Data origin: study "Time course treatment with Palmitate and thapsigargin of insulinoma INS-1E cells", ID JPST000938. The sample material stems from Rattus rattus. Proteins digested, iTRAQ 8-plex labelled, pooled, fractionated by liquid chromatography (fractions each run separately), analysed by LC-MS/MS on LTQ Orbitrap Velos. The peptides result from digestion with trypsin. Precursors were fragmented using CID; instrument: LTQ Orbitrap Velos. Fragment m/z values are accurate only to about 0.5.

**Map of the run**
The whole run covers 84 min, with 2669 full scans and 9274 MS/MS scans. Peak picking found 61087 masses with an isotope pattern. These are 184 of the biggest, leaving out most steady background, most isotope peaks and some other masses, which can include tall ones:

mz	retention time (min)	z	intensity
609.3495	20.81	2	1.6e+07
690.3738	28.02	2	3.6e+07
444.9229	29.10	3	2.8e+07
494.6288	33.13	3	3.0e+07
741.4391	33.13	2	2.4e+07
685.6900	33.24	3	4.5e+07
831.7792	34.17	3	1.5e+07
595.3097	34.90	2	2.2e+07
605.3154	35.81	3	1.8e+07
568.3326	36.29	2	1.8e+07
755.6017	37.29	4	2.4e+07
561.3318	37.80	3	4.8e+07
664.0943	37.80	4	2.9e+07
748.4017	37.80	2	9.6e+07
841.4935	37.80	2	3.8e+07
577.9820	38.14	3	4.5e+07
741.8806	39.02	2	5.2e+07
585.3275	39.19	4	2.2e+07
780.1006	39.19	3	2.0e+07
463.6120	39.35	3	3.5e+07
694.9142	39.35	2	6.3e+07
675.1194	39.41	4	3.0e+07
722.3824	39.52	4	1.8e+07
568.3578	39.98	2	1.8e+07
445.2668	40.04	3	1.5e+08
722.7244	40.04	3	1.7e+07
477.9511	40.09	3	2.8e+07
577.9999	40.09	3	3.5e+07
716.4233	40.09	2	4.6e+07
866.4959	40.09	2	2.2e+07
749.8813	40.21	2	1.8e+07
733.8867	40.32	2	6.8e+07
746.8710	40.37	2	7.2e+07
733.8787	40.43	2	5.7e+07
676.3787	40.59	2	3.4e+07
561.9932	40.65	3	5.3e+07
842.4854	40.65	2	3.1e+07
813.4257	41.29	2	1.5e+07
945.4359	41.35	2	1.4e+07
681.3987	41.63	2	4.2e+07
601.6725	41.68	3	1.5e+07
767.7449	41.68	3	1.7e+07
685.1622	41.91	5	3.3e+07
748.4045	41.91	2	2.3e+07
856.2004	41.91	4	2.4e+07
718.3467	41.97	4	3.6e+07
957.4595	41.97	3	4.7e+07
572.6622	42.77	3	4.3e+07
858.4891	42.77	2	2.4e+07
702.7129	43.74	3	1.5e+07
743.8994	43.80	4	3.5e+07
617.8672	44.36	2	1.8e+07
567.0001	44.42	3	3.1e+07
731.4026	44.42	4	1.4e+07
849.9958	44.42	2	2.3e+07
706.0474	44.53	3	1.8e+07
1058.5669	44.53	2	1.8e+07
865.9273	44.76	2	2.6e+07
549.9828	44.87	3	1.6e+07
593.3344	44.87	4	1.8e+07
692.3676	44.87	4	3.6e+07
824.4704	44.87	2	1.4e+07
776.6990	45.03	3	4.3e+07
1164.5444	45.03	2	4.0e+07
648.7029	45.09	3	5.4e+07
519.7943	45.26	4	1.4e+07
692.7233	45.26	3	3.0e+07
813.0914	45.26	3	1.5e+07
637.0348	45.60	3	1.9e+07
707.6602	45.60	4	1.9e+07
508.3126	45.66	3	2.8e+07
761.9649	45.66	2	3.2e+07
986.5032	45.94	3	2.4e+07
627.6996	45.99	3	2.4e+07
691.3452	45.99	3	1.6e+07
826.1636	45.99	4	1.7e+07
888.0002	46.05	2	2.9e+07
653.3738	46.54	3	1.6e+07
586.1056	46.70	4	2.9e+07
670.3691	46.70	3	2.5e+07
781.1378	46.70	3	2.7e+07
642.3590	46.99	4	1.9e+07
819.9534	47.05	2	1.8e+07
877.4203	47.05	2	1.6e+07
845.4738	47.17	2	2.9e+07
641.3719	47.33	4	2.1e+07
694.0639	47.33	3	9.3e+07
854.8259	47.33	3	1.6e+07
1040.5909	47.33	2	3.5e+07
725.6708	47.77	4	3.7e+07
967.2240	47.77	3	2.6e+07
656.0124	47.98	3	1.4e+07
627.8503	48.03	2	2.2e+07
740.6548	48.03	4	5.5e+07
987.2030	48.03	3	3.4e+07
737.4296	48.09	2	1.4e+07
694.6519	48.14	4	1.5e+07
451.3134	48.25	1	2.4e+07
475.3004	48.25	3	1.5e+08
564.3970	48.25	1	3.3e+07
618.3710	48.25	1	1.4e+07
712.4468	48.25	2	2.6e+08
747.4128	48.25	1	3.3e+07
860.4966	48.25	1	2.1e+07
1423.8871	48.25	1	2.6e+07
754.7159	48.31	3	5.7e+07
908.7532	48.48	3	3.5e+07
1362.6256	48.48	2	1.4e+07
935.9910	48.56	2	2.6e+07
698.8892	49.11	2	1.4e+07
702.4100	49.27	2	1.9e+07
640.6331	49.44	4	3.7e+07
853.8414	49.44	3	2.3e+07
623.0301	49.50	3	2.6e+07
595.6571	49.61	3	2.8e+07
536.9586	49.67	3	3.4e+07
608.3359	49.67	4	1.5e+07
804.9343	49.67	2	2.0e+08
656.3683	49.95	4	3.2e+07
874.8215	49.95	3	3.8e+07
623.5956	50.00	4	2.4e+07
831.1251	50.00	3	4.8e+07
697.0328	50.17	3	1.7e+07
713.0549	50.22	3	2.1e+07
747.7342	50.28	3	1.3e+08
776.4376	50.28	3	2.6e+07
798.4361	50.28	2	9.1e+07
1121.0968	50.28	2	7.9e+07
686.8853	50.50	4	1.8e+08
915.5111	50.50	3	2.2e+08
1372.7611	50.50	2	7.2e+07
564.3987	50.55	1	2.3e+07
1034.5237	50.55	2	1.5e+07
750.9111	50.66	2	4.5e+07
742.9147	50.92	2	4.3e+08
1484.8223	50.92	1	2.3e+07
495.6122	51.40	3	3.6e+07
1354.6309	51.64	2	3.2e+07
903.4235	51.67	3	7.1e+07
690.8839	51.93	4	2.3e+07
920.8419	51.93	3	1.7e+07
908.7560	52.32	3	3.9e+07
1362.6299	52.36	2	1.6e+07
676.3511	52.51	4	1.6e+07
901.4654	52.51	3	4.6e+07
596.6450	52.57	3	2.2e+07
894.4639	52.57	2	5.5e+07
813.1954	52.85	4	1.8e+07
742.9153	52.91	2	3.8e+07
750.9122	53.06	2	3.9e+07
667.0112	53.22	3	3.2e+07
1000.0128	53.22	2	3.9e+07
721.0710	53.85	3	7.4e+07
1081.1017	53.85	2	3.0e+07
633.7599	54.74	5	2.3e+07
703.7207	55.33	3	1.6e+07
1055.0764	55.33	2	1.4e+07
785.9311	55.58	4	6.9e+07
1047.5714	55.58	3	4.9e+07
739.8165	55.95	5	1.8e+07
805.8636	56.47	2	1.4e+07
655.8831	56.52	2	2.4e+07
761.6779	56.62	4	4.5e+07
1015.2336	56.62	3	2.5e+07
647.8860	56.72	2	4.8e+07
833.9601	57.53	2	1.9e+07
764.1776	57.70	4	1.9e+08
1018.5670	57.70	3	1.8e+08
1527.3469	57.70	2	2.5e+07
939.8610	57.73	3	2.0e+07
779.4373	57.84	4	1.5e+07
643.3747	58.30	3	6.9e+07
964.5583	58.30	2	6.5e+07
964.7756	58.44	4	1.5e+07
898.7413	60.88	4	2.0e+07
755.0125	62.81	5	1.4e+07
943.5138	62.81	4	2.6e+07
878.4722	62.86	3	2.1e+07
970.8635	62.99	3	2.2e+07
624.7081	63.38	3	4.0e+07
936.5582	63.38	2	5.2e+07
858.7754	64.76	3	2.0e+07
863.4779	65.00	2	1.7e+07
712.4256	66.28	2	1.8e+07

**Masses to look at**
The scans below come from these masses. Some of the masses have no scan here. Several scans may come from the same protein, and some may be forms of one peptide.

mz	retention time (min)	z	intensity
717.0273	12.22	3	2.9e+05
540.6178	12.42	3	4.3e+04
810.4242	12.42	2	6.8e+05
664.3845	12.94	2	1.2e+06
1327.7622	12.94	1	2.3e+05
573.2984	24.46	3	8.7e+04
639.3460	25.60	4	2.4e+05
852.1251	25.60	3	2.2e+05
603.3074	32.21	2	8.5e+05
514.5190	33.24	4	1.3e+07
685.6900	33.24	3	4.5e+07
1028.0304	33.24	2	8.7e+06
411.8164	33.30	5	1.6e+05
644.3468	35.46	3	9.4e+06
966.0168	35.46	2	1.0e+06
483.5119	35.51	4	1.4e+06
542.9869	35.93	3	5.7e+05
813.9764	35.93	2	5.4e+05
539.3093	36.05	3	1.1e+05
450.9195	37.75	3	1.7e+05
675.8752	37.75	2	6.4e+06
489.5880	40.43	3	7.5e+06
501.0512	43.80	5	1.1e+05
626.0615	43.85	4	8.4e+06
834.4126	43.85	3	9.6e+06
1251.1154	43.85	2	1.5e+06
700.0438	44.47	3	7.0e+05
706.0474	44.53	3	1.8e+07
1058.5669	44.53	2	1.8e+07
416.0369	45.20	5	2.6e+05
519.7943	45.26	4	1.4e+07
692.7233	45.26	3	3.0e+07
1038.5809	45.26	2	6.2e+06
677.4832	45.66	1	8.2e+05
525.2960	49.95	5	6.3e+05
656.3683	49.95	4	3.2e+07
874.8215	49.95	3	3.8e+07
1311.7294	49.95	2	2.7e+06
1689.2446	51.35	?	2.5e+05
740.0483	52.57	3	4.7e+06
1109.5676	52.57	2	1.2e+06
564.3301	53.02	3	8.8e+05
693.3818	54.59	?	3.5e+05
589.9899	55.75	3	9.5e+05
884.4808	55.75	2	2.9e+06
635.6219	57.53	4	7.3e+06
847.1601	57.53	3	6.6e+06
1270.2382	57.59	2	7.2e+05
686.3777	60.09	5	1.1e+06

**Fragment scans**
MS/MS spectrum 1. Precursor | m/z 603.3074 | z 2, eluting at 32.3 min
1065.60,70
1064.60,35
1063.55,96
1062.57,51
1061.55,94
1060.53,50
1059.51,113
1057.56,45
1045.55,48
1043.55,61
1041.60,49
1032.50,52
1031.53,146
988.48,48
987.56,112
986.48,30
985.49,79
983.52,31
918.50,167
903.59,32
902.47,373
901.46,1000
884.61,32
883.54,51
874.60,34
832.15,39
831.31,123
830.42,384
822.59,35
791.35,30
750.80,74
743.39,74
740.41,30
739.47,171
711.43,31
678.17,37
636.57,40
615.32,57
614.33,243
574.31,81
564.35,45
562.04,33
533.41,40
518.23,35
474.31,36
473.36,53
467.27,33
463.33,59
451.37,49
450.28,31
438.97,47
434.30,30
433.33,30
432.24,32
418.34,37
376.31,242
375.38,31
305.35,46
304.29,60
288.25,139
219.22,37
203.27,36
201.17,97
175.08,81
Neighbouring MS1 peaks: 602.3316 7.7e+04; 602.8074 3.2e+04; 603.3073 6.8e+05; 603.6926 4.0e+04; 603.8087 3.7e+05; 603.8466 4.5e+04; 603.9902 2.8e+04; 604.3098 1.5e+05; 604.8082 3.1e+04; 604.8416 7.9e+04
Fragment matches:
175.08,y1
304.29,y2
467.27,y3
614.33,y4
743.39,y5
830.42,y6
376.31,b1
463.33,b2
739.47,b4
1031.53,b6
450.28,y3-NH3
574.31,b3-H2O
564.35,a3
711.43,a4
615.32,y4 iso1
740.41,b4 iso1
831.31,y6 iso1
1032.50,b6 iso1
Top hit: (+304.21)-ASEFYER
Probability correct: 99%

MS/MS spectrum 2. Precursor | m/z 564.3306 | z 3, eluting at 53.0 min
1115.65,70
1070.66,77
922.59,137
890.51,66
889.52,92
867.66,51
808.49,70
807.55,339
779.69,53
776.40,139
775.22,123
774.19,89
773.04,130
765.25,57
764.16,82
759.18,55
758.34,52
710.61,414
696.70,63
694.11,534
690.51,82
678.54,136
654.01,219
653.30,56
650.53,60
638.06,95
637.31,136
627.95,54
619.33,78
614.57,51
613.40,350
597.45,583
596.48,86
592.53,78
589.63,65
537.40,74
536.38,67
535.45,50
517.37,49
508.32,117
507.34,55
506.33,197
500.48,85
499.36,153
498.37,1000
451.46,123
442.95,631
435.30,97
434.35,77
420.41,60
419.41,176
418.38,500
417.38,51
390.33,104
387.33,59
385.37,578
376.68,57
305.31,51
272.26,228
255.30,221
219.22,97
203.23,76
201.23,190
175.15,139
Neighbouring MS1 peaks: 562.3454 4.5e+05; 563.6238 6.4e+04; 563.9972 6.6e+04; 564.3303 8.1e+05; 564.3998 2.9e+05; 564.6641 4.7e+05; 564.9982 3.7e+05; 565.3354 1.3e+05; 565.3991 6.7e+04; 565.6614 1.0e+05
Fragment matches:
175.15,y1
272.26,y2
498.37,y4
613.40,y5
442.95,y7 2+
637.31,y10 2+
418.38,b1
678.54,b3
807.55,b4
922.59,b5
597.45,b7 2+
654.01,b8 2+
710.61,b9 2+
759.18,b10 2+
255.30,y2-NH3
390.33,a1
537.40,a2
650.53,a3
385.37,y3 or y6 2+
419.41,b1 iso1
499.36,y4 iso1
614.57,y5 iso1
808.49,b4 iso1
Top hit: (+304.21)-LFLEDRDLLPR
Probability correct: 99%

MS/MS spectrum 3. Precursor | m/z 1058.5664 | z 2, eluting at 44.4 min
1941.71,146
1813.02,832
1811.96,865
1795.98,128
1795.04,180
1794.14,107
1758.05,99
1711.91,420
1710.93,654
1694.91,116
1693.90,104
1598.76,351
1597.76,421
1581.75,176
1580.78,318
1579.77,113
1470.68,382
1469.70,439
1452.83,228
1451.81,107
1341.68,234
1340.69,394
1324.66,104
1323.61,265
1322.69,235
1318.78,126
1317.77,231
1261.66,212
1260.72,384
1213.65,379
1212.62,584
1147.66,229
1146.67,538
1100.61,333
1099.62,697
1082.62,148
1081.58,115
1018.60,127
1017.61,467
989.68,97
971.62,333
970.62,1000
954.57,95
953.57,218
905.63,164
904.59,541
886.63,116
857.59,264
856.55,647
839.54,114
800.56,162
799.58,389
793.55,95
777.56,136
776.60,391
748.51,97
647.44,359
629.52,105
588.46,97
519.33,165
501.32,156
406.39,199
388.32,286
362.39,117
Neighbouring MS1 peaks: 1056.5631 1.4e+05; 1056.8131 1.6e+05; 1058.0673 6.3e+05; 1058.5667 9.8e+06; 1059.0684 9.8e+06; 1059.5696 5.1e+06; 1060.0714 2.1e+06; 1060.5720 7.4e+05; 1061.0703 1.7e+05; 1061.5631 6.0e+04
Fragment matches:
588.46,y5
856.55,y8
970.62,y9
1099.62,y10
1212.62,y11
1340.69,y12
1469.70,y13
1597.76,y14
1710.93,y15
406.39,b1
519.33,b2
647.44,b3
776.60,b4
904.59,b5
1017.61,b6
1146.67,b7
1260.72,b8
1317.77,b9
1758.05,b13
839.54,y8-NH3
953.57,y9-NH3
1081.58,y10-H2O
1082.62,y10-NH3
1322.69,y12-H2O
1323.61,y12-NH3
1451.81,y13-H2O
1452.83,y13-NH3
1579.77,y14-H2O
1580.78,y14-NH3
1693.90,y15-NH3
501.32,b2-H2O
629.52,b3-H2O
886.63,b5-H2O
748.51,a4
989.68,a6
799.58,y7 or y14 2+
777.56,b4 iso1
857.59,y8 iso1
905.63,b5 iso1
954.57,y9-NH3 iso1
971.62,y9 iso1
1018.60,b6 iso1
1100.61,y10 iso1
1147.66,b7 iso1
1213.65,y11 iso1
1261.66,b8 iso1
1318.78,b9 iso1
1324.66,y12-NH3 iso1
1341.68,y12 iso1
1470.68,y13 iso1
1581.75,y14-NH3 iso1
1598.76,y14 iso1
1694.91,y15-NH3 iso1
1711.91,y15 iso1
Top hit: (+304.21)-TLQEQLENGPNTQLAR
Probability correct: 99%

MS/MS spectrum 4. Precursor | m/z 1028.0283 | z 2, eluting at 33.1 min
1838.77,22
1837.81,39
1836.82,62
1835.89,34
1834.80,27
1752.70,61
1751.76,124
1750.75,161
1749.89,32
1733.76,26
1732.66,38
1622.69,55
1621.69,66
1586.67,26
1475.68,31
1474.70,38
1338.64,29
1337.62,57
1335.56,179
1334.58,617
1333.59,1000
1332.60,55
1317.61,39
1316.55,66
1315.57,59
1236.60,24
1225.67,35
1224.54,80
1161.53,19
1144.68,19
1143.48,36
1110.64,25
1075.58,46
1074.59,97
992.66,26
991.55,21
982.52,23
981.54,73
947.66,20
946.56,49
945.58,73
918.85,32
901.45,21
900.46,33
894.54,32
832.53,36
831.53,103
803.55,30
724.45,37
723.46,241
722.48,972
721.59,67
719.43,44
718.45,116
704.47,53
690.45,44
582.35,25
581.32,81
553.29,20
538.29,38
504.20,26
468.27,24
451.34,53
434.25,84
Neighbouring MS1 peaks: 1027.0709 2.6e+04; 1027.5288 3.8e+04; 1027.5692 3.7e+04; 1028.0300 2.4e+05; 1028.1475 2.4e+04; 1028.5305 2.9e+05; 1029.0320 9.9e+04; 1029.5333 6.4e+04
Fragment matches:
451.34,y1
538.29,y2
722.48,y4
894.54,y6
981.54,y7
1110.64,y8
1224.54,y9
1337.62,y10
1474.70,y11
434.25,b1
581.32,b2
718.45,b3
831.53,b4
945.58,b5
1074.59,b6
1161.53,b7
1333.59,b9
704.47,y4-H2O
1315.57,b9-H2O
1316.55,b9-NH3
1586.67,b12-H2O
553.29,a2
690.45,a3
803.55,a4
582.35,b2 iso1
719.43,b3 iso1
723.46,y4 iso1
832.53,b4 iso1
946.56,b5 iso1
982.52,y7 iso1
1075.58,b6 iso1
1225.67,y9 iso1
1317.61,b9-NH3 iso1
1334.58,b9 iso1
1338.64,y10 iso1
1475.68,y11 iso1
Top hit: (+304.21)-EFHLNESGDPSSK(+304.21)
Probability correct: 99%

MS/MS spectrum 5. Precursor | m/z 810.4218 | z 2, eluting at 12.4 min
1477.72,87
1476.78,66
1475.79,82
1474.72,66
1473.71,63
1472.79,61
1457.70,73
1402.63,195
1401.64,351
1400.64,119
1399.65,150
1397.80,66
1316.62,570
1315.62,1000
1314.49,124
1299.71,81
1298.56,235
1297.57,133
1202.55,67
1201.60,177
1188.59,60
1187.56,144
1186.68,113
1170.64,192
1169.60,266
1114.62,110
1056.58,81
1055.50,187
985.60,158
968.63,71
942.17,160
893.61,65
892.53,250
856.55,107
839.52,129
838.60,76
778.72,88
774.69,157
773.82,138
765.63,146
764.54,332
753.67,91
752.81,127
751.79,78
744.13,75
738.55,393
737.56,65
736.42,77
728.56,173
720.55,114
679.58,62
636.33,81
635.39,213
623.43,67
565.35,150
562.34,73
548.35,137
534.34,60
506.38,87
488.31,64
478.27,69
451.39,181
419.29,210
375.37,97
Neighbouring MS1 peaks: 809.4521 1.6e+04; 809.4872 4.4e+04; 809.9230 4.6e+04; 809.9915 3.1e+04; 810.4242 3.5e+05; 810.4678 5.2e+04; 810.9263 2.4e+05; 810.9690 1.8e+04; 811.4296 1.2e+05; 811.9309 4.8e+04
Fragment matches:
451.39,y1
565.35,y2
728.56,y3
856.55,y4
985.60,y5
1114.62,y6
1201.60,y7
419.29,b1
506.38,b2
635.39,b3
764.54,b4
892.53,b5
1055.50,b6
1169.60,b7
548.35,y2-NH3
838.60,y4-H2O
839.52,y4-NH3
968.63,y5-NH3
488.31,b2-H2O
478.27,a2
736.42,a4
636.33,b3 iso1
765.63,b4 iso1
893.61,b5 iso1
1056.58,b6 iso1
1170.64,b7 iso1
1202.55,y7 iso1
Top hit: (+304.21)-NSEEQYNK(+304.21)
Probability correct: 99%

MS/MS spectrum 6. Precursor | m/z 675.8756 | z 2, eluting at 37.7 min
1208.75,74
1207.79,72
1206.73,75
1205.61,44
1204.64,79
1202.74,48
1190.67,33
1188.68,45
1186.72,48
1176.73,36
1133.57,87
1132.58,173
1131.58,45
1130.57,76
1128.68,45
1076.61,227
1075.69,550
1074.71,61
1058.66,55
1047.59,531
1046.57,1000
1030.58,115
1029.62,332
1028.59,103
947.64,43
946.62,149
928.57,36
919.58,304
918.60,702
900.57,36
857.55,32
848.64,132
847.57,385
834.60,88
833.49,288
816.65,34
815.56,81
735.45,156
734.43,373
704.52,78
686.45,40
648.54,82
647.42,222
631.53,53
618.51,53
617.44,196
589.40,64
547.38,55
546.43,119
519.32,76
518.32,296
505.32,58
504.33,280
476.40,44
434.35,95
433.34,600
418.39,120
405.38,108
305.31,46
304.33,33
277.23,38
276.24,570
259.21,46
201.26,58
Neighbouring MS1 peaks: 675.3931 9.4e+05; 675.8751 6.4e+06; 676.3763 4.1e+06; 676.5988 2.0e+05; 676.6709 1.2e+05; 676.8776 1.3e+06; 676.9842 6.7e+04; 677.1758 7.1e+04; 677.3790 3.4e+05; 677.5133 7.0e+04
Fragment matches:
276.24,y2
518.32,y4
647.42,y5
734.43,y6
847.57,y7
918.60,y8
433.34,b1
504.33,b2
617.44,b3
704.52,b4
833.49,b5
946.62,b6
1075.69,b7
1176.73,b8
259.21,y2-NH3
900.57,y8-H2O
686.45,b4-H2O
815.56,b5-H2O
928.57,b6-H2O
1058.66,b7-NH3
405.38,a1
476.40,a2
589.40,a3
434.35,b1 iso1
505.32,b2 iso1
519.32,y4 iso1
618.51,b3 iso1
648.54,y5 iso1
735.45,y6 iso1
834.60,b5 iso1
848.64,y7 iso1
919.58,y8 iso1
947.64,b6 iso1
1076.61,b7 iso1
Top hit: (+304.21)-QALSEIETR
Probability correct: 99%

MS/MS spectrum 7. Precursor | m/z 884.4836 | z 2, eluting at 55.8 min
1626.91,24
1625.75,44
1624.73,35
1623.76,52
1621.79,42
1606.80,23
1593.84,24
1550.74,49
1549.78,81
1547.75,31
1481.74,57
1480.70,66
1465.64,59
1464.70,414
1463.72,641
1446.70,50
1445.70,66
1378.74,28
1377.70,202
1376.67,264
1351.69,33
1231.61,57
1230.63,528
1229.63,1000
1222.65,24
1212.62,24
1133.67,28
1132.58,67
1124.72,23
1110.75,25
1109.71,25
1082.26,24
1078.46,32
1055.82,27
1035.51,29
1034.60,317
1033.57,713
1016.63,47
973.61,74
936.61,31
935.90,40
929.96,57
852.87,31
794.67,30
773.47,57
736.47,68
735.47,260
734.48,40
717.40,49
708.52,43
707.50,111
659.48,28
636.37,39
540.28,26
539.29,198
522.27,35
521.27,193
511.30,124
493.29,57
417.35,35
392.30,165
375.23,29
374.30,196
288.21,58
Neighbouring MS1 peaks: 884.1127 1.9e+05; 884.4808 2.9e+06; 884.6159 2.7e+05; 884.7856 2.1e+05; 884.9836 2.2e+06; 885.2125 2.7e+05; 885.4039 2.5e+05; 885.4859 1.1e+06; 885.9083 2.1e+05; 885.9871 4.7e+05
Fragment matches:
288.21,y2
417.35,y3
659.48,y5
773.47,y6
936.61,y7
1033.57,y8
1132.58,y9
1229.63,y10
1376.67,y11
392.30,b1
539.29,b2
636.37,b3
735.47,b4
1109.71,b7
1222.65,b8
1351.69,b9
1480.70,b10
1593.84,b11
1212.62,y10-NH3
521.27,b2-H2O
717.40,b4-H2O
1463.72,b10-NH3
511.30,a2
707.50,a4
540.28,b2 iso1
736.47,b4 iso1
1034.60,y8 iso1
1133.67,y9 iso1
1230.63,y10 iso1
1377.70,y11 iso1
1464.70,b10-NH3 iso1
1481.74,b10 iso1
Top hit: (+304.21)-SFPVPYNLEELR
Probability correct: 99%

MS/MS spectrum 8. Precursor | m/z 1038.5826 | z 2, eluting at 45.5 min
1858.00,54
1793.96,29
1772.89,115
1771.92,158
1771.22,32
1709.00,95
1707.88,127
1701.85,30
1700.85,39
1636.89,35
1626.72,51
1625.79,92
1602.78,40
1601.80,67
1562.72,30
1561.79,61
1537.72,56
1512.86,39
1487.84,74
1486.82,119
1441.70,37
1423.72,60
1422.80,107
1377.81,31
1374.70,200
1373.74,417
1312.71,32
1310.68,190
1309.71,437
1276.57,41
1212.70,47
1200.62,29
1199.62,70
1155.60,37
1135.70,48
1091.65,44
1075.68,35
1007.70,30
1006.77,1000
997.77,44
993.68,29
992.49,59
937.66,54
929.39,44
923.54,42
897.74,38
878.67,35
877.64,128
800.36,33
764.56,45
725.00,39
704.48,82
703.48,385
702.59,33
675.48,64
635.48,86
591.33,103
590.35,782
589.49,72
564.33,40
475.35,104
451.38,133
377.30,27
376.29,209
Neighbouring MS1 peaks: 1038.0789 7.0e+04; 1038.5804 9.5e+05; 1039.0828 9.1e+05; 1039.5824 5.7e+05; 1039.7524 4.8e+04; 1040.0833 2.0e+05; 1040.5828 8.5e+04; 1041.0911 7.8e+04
Fragment matches:
451.38,y1
564.33,y2
635.48,y3
764.56,y4
877.64,y5
992.49,y6
1276.57,y8
1373.74,y9
1486.82,y10
1601.80,y11
1700.85,y12
376.29,b1
475.35,b2
590.35,b3
703.48,b4
800.36,b5
937.66,b6
1199.62,b8
1312.71,b9
1441.70,b10
1512.86,b11
1625.79,b12
675.48,a4
377.30,b1 iso1
591.33,b3 iso1
704.48,b4 iso1
878.67,y5 iso1
993.68,y6 iso1
1200.62,b8 iso1
1374.70,y9 iso1
1487.84,y10 iso1
1602.78,y11 iso1
1626.72,b12 iso1
1701.85,y12 iso1
Top hit: (+304.21)-AVDIPHM(+15.99)DIEALK(+304.21)
Probability correct: 99%

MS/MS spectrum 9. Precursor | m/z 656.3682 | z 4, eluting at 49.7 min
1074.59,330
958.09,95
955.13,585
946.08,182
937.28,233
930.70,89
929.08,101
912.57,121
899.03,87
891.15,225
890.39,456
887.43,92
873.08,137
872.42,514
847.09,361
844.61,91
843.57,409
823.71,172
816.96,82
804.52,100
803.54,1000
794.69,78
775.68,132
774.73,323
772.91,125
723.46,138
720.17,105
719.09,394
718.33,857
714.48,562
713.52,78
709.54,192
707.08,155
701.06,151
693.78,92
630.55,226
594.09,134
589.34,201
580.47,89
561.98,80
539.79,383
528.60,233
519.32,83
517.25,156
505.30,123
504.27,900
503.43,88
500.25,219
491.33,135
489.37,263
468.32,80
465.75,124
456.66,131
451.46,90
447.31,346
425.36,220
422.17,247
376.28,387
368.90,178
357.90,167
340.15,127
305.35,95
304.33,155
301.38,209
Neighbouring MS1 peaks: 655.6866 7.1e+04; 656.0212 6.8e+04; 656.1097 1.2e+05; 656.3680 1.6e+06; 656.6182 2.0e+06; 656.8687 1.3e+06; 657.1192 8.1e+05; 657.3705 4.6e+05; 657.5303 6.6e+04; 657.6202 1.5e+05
Fragment matches:
304.33,y2
368.90,y3 2+
425.36,y4 2+
489.37,y5 2+
539.79,y6 2+
589.34,y7 2+
718.33,y9 2+
774.73,y10 2+
803.54,y11 2+
847.09,y12 2+
890.39,y13 2+
955.13,y14 2+
376.28,b1
447.31,b2
504.27,b3
714.48,b5
843.57,b6
1074.59,b9
723.46,b12 2+
772.91,b13 2+
823.71,b14 2+
887.43,b15 2+
794.69,y11-H2O 2+
912.57,b7-H2O
505.30,b3 iso1
844.61,b6 iso1
Top hit: (+304.21)-AAGPLESSGIEEVTQLK(+304.21)ER
Probability correct: 99%

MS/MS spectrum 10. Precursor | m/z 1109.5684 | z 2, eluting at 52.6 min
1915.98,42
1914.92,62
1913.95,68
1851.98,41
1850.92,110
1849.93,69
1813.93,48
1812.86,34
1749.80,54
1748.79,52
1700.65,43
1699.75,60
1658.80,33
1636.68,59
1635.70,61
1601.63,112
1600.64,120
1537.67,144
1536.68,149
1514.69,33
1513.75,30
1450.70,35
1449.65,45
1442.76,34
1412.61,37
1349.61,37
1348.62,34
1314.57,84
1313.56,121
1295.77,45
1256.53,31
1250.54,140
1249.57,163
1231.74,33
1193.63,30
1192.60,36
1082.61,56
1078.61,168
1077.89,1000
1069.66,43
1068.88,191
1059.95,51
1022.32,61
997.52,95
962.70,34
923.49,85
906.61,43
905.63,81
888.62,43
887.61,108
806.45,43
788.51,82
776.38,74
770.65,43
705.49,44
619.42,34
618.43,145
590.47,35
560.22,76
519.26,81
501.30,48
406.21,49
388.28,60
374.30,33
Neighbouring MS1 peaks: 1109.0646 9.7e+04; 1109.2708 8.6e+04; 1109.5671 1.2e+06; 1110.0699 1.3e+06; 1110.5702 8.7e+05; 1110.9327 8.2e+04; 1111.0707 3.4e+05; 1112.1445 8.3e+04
Fragment matches:
374.30,y3
560.22,y5
776.38,y7
923.49,y8
1256.53,y11
1313.56,y12
1412.61,y13
1513.75,y14
1600.64,y15
1699.75,y16
1812.86,y17
406.21,b1
519.26,b2
618.43,b3
705.49,b4
806.45,b5
905.63,b6
962.70,b7
1295.77,b10
1442.76,b11
1658.80,b13
501.30,b2-H2O
788.51,b5-H2O
887.61,b6-H2O
590.47,a3
619.42,b3 iso1
888.62,b6-H2O iso1
906.61,b6 iso1
1314.57,y12 iso1
1514.69,y14 iso1
1601.63,y15 iso1
1700.65,y16 iso1
Top hit: (+304.21)-TLVSTVGSM(+15.99)VFSEGEAQR
Probability correct: 99%

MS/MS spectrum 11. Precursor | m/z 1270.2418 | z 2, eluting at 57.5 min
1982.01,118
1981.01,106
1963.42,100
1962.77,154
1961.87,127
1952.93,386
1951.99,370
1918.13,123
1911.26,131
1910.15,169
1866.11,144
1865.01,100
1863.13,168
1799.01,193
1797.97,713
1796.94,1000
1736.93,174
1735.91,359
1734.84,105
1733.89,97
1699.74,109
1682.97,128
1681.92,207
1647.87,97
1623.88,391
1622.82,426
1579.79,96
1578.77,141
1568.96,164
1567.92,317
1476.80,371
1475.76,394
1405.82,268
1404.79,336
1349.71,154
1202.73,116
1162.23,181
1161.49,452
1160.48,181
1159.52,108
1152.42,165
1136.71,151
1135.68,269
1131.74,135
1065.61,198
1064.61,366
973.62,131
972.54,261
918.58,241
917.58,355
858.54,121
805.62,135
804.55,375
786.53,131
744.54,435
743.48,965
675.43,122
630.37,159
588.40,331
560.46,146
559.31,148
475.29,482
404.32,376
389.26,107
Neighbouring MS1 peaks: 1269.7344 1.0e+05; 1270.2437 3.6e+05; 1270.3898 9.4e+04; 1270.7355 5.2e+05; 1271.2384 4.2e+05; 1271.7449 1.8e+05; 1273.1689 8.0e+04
Fragment matches:
389.26,y3
559.31,y5
630.37,y6
743.48,y7
858.54,y8
972.54,y9
1404.79,y10
1475.76,y11
1622.82,y12
1735.91,y13
1865.01,y14
1951.99,y15
404.32,b1
475.29,b2
588.40,b3
675.43,b4
804.55,b5
917.58,b6
1064.61,b7
1135.68,b8
1567.92,b9
1681.92,b10
1796.94,b11
1910.15,b12
1981.01,b13
786.53,b5-H2O
744.54,y7 iso1
805.62,b5 iso1
918.58,b6 iso1
973.62,y9 iso1
1065.61,b7 iso1
1136.71,b8 iso1
1405.82,y10 iso1
1476.80,y11 iso1
1568.96,b9 iso1
1623.88,y12 iso1
1682.97,b10 iso1
1736.93,y13 iso1
1797.97,b11 iso1
1911.26,b12 iso1
1952.93,y15 iso1
1982.01,b13 iso1
Top hit: (+304.21)-VAISELFAK(+304.21)NDLAAVDVR
Probability correct: 99%

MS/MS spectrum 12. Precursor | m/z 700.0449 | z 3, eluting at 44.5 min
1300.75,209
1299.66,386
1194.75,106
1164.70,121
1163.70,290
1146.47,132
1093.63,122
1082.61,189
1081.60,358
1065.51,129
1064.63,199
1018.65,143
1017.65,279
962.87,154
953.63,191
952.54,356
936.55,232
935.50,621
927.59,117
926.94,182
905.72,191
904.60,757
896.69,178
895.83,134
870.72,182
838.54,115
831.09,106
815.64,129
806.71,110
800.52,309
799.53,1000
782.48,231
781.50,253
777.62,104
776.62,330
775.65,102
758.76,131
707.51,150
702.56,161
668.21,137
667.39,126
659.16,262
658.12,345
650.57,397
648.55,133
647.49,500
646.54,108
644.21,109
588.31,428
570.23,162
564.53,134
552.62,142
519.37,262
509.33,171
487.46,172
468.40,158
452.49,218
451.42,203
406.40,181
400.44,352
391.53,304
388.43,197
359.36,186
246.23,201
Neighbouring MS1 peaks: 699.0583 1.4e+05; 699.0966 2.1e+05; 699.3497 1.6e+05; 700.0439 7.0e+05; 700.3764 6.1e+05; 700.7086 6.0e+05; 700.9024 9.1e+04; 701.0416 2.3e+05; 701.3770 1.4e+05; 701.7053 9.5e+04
Fragment matches: no assignments
Top hit: unassigned

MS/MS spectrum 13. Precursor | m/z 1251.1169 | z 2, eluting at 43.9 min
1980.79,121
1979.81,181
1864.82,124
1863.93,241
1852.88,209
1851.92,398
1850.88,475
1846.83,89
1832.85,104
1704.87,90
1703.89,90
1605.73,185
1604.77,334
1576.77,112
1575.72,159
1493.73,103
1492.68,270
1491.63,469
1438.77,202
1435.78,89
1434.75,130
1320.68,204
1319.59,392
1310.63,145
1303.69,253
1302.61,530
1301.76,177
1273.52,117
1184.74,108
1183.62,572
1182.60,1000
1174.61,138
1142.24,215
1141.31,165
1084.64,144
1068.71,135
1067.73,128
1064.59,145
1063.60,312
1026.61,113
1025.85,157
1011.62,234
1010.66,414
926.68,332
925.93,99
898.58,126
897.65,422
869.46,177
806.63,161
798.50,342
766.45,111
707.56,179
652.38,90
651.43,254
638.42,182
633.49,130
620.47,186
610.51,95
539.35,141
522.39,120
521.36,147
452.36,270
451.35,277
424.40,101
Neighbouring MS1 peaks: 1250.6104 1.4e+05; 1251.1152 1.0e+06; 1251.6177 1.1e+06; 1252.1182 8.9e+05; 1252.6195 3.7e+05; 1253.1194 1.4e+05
Fragment matches:
451.35,y1
522.39,y2
651.43,y3
766.45,y4
926.68,y5
1063.60,y6
1319.59,y8
1434.75,y9
1491.63,y10
1604.77,y11
1703.89,y12
1863.93,y13
452.36,b1
539.35,b2
638.42,b3
798.50,b4
897.65,b5
1010.66,b6
1067.73,b7
1182.60,b8
1310.63,b9
1438.77,b10
1575.72,b11
1850.88,b13
925.93,b13 2+
1979.81,b14
633.49,y3-H2O
1174.61,y7-NH3
1301.76,y8-H2O
1302.61,y8-NH3
1846.83,y13-NH3
521.36,b2-H2O
620.47,b3-H2O
1832.85,b13-H2O
424.40,a1
610.51,a3
869.46,a5
652.38,y3 iso1
898.58,b5 iso1
1011.62,b6 iso1
1064.59,y6 iso1
1183.62,b8 iso1
1303.69,y8-NH3 iso1
1320.68,y8 iso1
1435.78,y9 iso1
1492.68,y10 iso1
1576.77,b11 iso1
1605.73,y11 iso1
1704.87,y12 iso1
1851.92,b13 iso1
1864.82,y13 iso1
1980.79,b14 iso1
Top hit: (+304.21)-FSVC(+57.02)VLGDQQHC(+57.02)DEAK(+304.21)
Probability correct: 99%

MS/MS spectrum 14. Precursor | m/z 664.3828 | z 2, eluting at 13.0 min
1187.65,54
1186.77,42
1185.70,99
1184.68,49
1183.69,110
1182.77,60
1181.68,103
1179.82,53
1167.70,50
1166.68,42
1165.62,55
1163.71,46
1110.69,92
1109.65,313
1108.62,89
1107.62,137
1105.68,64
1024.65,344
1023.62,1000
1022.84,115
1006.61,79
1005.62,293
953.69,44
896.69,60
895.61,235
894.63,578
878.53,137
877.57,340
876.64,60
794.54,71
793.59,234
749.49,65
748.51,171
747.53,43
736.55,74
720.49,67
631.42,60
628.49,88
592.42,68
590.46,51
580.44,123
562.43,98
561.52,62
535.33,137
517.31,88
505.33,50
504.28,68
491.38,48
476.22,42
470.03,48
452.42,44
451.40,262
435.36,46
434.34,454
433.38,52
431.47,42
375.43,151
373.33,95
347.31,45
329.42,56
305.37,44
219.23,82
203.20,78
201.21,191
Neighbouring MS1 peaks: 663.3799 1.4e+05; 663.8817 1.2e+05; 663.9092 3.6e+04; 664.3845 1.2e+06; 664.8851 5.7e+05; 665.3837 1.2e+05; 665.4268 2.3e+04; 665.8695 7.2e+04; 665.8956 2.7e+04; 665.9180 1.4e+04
Fragment matches:
451.40,y1
580.44,y2
736.55,y4
793.59,y5
894.63,y6
434.34,b1
535.33,b2
592.42,b3
748.51,b5
877.57,b6
433.38,y1-H2O
562.43,y2-H2O
876.64,y6-H2O
517.31,b2-H2O
631.42,b4-H2O
720.49,a5
435.36,b1 iso1
452.42,y1 iso1
749.49,b5 iso1
794.54,y5 iso1
878.53,b6 iso1
895.61,y6 iso1
Top hit: (+304.21)-ETGGVEK(+304.21)
Probability correct: 98%

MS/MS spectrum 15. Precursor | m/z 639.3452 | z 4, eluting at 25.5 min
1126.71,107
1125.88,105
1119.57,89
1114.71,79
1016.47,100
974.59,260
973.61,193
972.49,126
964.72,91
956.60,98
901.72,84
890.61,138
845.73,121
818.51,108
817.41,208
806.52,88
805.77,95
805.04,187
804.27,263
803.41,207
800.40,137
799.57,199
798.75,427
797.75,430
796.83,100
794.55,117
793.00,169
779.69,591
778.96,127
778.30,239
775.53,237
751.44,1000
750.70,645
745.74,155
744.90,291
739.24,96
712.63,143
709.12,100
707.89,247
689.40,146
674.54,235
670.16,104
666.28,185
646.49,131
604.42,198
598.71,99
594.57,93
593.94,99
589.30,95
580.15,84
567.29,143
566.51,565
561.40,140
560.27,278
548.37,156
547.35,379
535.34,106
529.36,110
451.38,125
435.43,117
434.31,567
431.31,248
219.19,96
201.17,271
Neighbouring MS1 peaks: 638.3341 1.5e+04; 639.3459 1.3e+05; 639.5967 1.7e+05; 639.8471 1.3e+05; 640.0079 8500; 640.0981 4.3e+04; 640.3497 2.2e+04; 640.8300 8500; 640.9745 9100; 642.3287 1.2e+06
Fragment matches:
431.31,y3
560.27,y4
689.40,y5
817.41,y6
973.61,y7
566.51,y9 2+
674.54,y11 2+
890.61,y12 2+
434.31,b1
547.35,b2
646.49,b3
775.53,b4
604.42,b5 2+
712.63,b7 2+
1126.71,b14 2+
751.44,b14 3+
1114.71,y9-NH3
529.36,b2-H2O
435.43,b1 iso1
548.37,b2 iso1
818.51,y6 iso1
Top hit: (+304.21)-ELVEK(+304.21)SEASRQEEQQR
Probability correct: 99%

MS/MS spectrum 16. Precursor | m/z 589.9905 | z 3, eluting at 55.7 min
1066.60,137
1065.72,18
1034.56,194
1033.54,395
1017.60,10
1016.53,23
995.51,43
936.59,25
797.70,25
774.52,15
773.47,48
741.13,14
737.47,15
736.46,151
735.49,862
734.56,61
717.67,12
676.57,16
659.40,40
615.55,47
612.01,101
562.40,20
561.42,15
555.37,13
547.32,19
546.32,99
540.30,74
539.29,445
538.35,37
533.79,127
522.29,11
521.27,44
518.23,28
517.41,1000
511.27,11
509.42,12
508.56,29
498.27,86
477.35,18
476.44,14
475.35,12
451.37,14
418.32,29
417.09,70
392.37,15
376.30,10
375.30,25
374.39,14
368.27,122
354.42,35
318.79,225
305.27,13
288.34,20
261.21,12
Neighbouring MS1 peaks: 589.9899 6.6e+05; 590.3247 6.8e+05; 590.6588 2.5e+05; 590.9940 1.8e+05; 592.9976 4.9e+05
The same neutral mass as scan 7, in a different charge state and at about the same time. Recurring here: scan 7's b2, b4, y5, y6, y7 and y8.
Fragment matches:
546.32,y4
659.40,y5
773.47,y6
936.59,y7
1033.54,y8
517.41,y8 2+
615.55,y10 2+
539.29,b2
318.79,b3 2+
735.49,b4
368.27,b4 2+
995.51,b6
498.27,b6 2+
612.01,b8 2+
797.70,b11 2+
1016.53,y8-NH3
521.27,b2-H2O
522.29,b2-H2O iso1
540.30,b2 iso1
547.32,y4 iso1
736.46,b4 iso1
774.52,y6 iso1
1017.60,y8-NH3 iso1
1034.56,y8 iso1
Top hit: (+304.21)-SFPVPYNLEELR
Probability correct: 99%

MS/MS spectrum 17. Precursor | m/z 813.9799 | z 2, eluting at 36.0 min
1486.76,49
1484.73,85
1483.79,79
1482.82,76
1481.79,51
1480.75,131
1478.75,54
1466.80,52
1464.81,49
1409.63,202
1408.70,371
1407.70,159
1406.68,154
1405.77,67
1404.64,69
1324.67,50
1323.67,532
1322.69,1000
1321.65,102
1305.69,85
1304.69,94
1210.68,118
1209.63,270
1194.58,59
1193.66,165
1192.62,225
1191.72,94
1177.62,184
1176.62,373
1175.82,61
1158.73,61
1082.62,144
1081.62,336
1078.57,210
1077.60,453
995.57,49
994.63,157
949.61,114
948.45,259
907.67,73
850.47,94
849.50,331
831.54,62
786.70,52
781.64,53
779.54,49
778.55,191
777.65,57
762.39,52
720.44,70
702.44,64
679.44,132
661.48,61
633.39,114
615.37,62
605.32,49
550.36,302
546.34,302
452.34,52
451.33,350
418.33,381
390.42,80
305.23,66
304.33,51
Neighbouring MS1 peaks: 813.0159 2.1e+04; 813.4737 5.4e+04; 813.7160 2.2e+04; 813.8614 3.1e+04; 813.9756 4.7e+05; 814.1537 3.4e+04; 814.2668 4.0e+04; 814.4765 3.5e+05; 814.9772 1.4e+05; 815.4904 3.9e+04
Fragment matches:
451.33,y1
550.36,y2
679.44,y3
778.55,y4
907.67,y5
994.63,y6
1081.62,y7
1209.63,y8
418.33,b1
546.34,b2
633.39,b3
720.44,b4
849.50,b5
948.45,b6
1077.60,b7
1176.62,b8
661.48,y3-H2O
1191.72,y8-H2O
1192.62,y8-NH3
615.37,b3-H2O
702.44,b4-H2O
831.54,b5-H2O
1158.73,b8-H2O
390.42,a1
452.34,y1 iso1
779.54,y4 iso1
850.47,b5 iso1
949.61,b6 iso1
995.57,y6 iso1
1078.57,b7 iso1
1082.62,y7 iso1
1177.62,b8 iso1
1193.66,y8-NH3 iso1
1210.68,y8 iso1
Top hit: (+304.21)-LQSSEVEVK(+304.21)
Probability correct: 99%

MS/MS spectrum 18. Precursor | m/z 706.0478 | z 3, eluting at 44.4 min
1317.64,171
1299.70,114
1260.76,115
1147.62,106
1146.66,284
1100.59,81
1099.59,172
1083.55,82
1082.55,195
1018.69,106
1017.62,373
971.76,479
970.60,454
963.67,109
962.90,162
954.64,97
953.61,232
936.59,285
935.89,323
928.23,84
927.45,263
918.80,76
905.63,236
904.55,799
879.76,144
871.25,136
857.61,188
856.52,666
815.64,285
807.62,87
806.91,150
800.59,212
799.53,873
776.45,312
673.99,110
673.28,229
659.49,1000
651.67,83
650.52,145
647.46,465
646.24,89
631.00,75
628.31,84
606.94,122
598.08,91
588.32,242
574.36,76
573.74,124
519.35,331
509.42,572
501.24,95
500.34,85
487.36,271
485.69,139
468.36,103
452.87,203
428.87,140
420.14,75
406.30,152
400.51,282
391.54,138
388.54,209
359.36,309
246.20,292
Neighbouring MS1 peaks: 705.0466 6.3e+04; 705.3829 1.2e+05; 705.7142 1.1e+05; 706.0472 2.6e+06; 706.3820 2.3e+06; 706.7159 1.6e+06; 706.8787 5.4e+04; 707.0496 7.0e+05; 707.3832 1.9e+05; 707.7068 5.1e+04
The same neutral mass as scan 3, in a different charge state and at about the same time. Recurring here: that scan's b6, b7, b8, b9, y5, y8, y9 and y10.
Fragment matches:
246.20,y2
359.36,y3
487.36,y4
588.32,y5
799.53,y7
400.51,y7 2+
856.52,y8
428.87,y8 2+
970.60,y9
485.69,y9 2+
1099.59,y10
606.94,y11 2+
406.30,b1
519.35,b2
647.46,b3
776.45,b4
904.55,b5
1017.62,b6
509.42,b6 2+
1146.66,b7
1260.76,b8
631.00,b8 2+
1317.64,b9
659.49,b9 2+
815.64,b12 2+
879.76,b13 2+
935.89,b14 2+
971.76,b15 2+
1082.55,y10-NH3
1299.70,b9-H2O
650.52,b9-H2O 2+
800.59,y7 iso1
857.61,y8 iso1
905.63,b5 iso1
1018.69,b6 iso1
1083.55,y10-NH3 iso1
1100.59,y10 iso1
1147.62,b7 iso1
Top hit: (+304.21)-TLQEQLENGPNTQLAR
Probability correct: 99%

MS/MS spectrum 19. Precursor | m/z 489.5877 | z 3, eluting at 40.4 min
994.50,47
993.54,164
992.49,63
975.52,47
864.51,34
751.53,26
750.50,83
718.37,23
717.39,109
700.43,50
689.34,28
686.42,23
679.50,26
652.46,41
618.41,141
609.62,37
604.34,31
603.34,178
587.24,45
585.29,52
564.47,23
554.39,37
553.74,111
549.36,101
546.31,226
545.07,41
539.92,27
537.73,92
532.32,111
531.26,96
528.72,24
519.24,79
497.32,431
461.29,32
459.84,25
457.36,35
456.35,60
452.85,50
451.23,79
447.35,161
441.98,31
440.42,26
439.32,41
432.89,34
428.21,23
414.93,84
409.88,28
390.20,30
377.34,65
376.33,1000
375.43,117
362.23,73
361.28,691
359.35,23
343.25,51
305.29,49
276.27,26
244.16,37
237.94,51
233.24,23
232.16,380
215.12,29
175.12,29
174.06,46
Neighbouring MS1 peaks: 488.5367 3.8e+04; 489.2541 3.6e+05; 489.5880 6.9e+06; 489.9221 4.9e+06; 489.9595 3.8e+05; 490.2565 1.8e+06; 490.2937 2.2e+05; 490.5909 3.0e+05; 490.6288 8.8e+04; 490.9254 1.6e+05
Fragment matches: no assignments
Top hit: no peptide assigned

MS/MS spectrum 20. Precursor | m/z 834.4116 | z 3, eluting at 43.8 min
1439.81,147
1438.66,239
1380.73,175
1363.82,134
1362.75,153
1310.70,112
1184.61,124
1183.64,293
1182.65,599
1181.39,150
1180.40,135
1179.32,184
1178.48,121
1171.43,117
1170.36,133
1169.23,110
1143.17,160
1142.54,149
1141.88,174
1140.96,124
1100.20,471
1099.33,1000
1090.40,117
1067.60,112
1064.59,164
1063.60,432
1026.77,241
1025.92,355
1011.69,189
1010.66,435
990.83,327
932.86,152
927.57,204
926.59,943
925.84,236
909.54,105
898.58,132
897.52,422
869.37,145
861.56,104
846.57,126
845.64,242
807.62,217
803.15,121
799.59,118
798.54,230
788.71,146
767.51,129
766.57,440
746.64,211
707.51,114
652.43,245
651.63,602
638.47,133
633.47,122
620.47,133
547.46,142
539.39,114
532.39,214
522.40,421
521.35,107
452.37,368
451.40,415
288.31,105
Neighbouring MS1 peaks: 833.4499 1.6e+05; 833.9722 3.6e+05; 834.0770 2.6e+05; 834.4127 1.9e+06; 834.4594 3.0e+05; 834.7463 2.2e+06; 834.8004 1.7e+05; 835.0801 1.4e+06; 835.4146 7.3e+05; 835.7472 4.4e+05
Same neutral mass as scan 13, in a different charge state and at about the same time. Shared peaks include scan 13's b8, b9, y1, y2, y3, y4, y5 and y6.
Fragment matches:
451.40,y1
522.40,y2
651.63,y3
766.57,y4
926.59,y5
1063.60,y6
532.39,y6 2+
746.64,y10 2+
803.15,y11 2+
932.86,y13 2+
539.39,b2
638.47,b3
798.54,b4
897.52,b5
1010.66,b6
1067.60,b7
1182.65,b8
1310.70,b9
788.71,b11 2+
990.83,b14 2+
633.47,y3-H2O
909.54,y5-NH3
521.35,b2-H2O
620.47,b3-H2O
1025.92,b15 2+ or y15 2+
652.43,y3 iso1
767.51,y4 iso1
799.59,b4 iso1
898.58,b5 iso1
927.57,y5 iso1
1011.69,b6 iso1
1064.59,y6 iso1
1183.64,b8 iso1
Top hit: (+304.21)-FSVC(+57.02)VLGDQQHC(+57.02)DEAK(+304.21)
Probability correct: 99%

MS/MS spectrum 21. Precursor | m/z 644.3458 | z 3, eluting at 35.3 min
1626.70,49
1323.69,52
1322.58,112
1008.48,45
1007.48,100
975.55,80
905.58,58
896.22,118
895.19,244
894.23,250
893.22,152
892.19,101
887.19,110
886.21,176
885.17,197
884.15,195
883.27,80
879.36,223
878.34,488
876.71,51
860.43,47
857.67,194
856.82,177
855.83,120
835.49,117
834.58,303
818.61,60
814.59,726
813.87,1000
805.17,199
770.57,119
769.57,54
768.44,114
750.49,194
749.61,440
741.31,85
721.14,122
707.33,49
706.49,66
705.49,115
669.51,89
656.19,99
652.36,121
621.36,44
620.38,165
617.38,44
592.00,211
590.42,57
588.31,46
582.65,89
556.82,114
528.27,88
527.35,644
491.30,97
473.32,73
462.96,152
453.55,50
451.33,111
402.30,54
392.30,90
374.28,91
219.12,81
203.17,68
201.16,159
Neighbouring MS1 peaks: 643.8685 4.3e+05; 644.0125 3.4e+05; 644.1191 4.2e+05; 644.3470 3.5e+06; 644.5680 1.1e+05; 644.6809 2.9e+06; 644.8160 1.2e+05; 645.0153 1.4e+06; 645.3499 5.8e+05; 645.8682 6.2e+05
Fragment matches:
451.33,y1
669.51,y2
768.44,y3
462.96,y4 2+
527.35,y5 2+
592.00,y6 2+
656.19,y7 2+
721.14,y8 2+
770.57,y9 2+
392.30,b1
491.30,b2
620.38,b3
749.61,b4
878.34,b5
1007.48,b6
582.65,b7 2+
741.31,b9 2+
652.36,y2-NH3
473.32,b2-H2O
860.43,b5-H2O
621.36,b3 iso1
769.57,y3 iso1
879.36,b5 iso1
1008.48,b6 iso1
Top hit: (+304.21)-SVEEEERVW(+31.99)K(+304.21)
Probability correct: 90%

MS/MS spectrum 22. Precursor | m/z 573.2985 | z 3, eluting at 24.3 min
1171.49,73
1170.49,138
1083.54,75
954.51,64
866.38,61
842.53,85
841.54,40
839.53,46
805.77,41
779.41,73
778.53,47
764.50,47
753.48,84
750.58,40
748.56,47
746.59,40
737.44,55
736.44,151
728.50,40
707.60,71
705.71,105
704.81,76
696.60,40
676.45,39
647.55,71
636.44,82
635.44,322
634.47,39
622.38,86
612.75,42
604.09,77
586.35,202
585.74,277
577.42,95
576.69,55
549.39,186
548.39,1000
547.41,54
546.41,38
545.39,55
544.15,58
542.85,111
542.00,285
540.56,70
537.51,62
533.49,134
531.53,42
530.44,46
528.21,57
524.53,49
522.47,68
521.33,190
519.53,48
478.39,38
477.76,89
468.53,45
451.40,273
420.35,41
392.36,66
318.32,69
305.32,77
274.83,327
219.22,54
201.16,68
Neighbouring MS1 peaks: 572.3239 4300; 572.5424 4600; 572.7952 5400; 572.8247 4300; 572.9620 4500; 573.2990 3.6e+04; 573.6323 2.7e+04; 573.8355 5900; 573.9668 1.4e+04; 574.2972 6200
Fragment matches: no assignments
Top hit: unknown

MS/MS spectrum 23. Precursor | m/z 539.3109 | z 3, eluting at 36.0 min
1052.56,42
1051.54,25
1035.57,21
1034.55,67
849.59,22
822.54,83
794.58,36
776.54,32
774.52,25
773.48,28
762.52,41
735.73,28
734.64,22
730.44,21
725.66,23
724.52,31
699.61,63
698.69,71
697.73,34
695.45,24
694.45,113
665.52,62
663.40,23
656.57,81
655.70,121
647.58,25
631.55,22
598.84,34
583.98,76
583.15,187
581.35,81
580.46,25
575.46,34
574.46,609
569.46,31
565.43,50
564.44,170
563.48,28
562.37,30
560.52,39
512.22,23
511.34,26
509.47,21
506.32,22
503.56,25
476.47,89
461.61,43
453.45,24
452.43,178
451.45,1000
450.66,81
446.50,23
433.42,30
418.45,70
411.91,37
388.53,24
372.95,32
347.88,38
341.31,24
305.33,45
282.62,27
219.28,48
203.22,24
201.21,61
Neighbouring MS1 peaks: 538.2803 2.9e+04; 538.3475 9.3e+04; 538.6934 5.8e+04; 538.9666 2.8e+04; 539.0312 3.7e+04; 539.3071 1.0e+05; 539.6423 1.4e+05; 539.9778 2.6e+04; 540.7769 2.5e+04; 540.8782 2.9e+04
Fragment matches:
451.45,y1
564.44,y2
665.52,y3
794.58,y4
583.15,y7 2+
581.35,b2
694.45,b3
822.54,b4
476.47,b5 2+
1052.56,b6
433.42,y1-H2O
1034.55,b6-H2O
574.46,b7-H2O 2+
452.43,y1 iso1
565.43,y2 iso1
695.45,b3 iso1
Top hit: (+304.21)-M(+15.99)ELQETIK(+304.21)
Probability correct: 99%

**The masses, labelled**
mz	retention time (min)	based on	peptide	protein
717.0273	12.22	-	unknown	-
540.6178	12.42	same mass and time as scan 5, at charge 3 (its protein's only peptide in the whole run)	(+304.21)-NSEEQYNK(+304.21)	Mtrex (rests on one peptide)
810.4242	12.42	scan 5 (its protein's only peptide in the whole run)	(+304.21)-NSEEQYNK(+304.21)	Mtrex (rests on one peptide)
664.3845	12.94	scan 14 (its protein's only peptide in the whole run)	(+304.21)-ETGGVEK(+304.21)	Rad21 (rests on one peptide)
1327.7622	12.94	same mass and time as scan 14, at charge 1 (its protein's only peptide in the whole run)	(+304.21)-ETGGVEK(+304.21)	Rad21 (rests on one peptide)
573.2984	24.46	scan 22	unknown	-
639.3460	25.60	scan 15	(+304.21)-ELVEK(+304.21)SEASRQEEQQR	Rrbp1
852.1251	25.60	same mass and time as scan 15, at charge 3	(+304.21)-ELVEK(+304.21)SEASRQEEQQR	Rrbp1
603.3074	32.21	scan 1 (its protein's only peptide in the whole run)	(+304.21)-ASEFYER	Gpsm1 (rests on one peptide)
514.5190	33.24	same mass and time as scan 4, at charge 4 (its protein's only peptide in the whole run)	(+304.21)-EFHLNESGDPSSK(+304.21)	Set (rests on one peptide)
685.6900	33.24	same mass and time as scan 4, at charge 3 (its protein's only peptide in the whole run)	(+304.21)-EFHLNESGDPSSK(+304.21)	Set (rests on one peptide)
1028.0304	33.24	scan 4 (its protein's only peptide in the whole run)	(+304.21)-EFHLNESGDPSSK(+304.21)	Set (rests on one peptide)
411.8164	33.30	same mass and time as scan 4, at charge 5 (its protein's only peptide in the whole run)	(+304.21)-EFHLNESGDPSSK(+304.21)	Set (rests on one peptide)
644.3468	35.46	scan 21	(+304.21)-SVEEEERVW(+31.99)K(+304.21)	Rrbp1
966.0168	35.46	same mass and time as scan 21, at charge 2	(+304.21)-SVEEEERVW(+31.99)K(+304.21)	Rrbp1
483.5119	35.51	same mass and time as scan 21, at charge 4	(+304.21)-SVEEEERVW(+31.99)K(+304.21)	Rrbp1
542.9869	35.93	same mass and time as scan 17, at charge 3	(+304.21)-LQSSEVEVK(+304.21)	Rrbp1
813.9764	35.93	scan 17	(+304.21)-LQSSEVEVK(+304.21)	Rrbp1
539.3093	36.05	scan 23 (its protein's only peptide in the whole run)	(+304.21)-M(+15.99)ELQETIK(+304.21)	Ndufa6 (rests on one peptide)
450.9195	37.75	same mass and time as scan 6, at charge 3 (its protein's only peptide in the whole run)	(+304.21)-QALSEIETR	Stx1a (rests on one peptide)
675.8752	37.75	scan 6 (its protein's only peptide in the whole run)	(+304.21)-QALSEIETR	Stx1a (rests on one peptide)
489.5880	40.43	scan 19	unknown	-
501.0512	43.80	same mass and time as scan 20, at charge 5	(+304.21)-FSVC(+57.02)VLGDQQHC(+57.02)DEAK(+304.21)	Rpl10a
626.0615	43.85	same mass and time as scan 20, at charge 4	(+304.21)-FSVC(+57.02)VLGDQQHC(+57.02)DEAK(+304.21)	Rpl10a
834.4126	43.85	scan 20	(+304.21)-FSVC(+57.02)VLGDQQHC(+57.02)DEAK(+304.21)	Rpl10a
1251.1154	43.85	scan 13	(+304.21)-FSVC(+57.02)VLGDQQHC(+57.02)DEAK(+304.21)	Rpl10a
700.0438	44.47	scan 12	unknown	-
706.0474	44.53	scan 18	(+304.21)-TLQEQLENGPNTQLAR	Rrbp1
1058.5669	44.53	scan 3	(+304.21)-TLQEQLENGPNTQLAR	Rrbp1
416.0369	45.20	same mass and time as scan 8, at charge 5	(+304.21)-AVDIPHM(+15.99)DIEALK(+304.21)	Rpl10a
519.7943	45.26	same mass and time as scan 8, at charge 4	(+304.21)-AVDIPHM(+15.99)DIEALK(+304.21)	Rpl10a
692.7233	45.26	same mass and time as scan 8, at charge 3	(+304.21)-AVDIPHM(+15.99)DIEALK(+304.21)	Rpl10a
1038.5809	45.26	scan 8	(+304.21)-AVDIPHM(+15.99)DIEALK(+304.21)	Rpl10a
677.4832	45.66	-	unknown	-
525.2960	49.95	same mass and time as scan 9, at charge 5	(+304.21)-AAGPLESSGIEEVTQLK(+304.21)ER	Rrbp1
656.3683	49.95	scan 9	(+304.21)-AAGPLESSGIEEVTQLK(+304.21)ER	Rrbp1
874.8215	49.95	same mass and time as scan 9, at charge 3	(+304.21)-AAGPLESSGIEEVTQLK(+304.21)ER	Rrbp1
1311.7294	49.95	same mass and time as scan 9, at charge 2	(+304.21)-AAGPLESSGIEEVTQLK(+304.21)ER	Rrbp1
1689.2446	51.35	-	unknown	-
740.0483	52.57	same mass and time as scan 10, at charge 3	(+304.21)-TLVSTVGSM(+15.99)VFSEGEAQR	Rrbp1
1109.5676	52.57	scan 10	(+304.21)-TLVSTVGSM(+15.99)VFSEGEAQR	Rrbp1
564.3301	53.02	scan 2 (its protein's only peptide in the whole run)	(+304.21)-LFLEDRDLLPR	Sigirr (rests on one peptide)
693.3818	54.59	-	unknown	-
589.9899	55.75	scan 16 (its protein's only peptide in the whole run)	(+304.21)-SFPVPYNLEELR	Ugt1a6 (rests on one peptide)
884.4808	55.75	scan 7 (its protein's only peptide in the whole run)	(+304.21)-SFPVPYNLEELR	Ugt1a6 (rests on one peptide)
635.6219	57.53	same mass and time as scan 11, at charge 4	(+304.21)-VAISELFAK(+304.21)NDLAAVDVR	Ncl
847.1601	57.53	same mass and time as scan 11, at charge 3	(+304.21)-VAISELFAK(+304.21)NDLAAVDVR	Ncl
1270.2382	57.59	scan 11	(+304.21)-VAISELFAK(+304.21)NDLAAVDVR	Ncl
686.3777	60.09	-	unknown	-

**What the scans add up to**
- Scans 3, 9, 10, 15, 17, 18 and 21: 6 peptides of Ribosome-binding protein 1 (Rrbp1, F1M853, Rattus norvegicus). These scans cover residues 702-719, 832-847, 887-902, 972-980, 1195-1204 and 1377-1395 of its 1453 residues.
- Scans 8, 13 and 20: 2 peptides of Large ribosomal subunit protein uL1 (Rpl10a, P62907, Rattus norvegicus). These scans cover residues 63-91 of its 217 residues.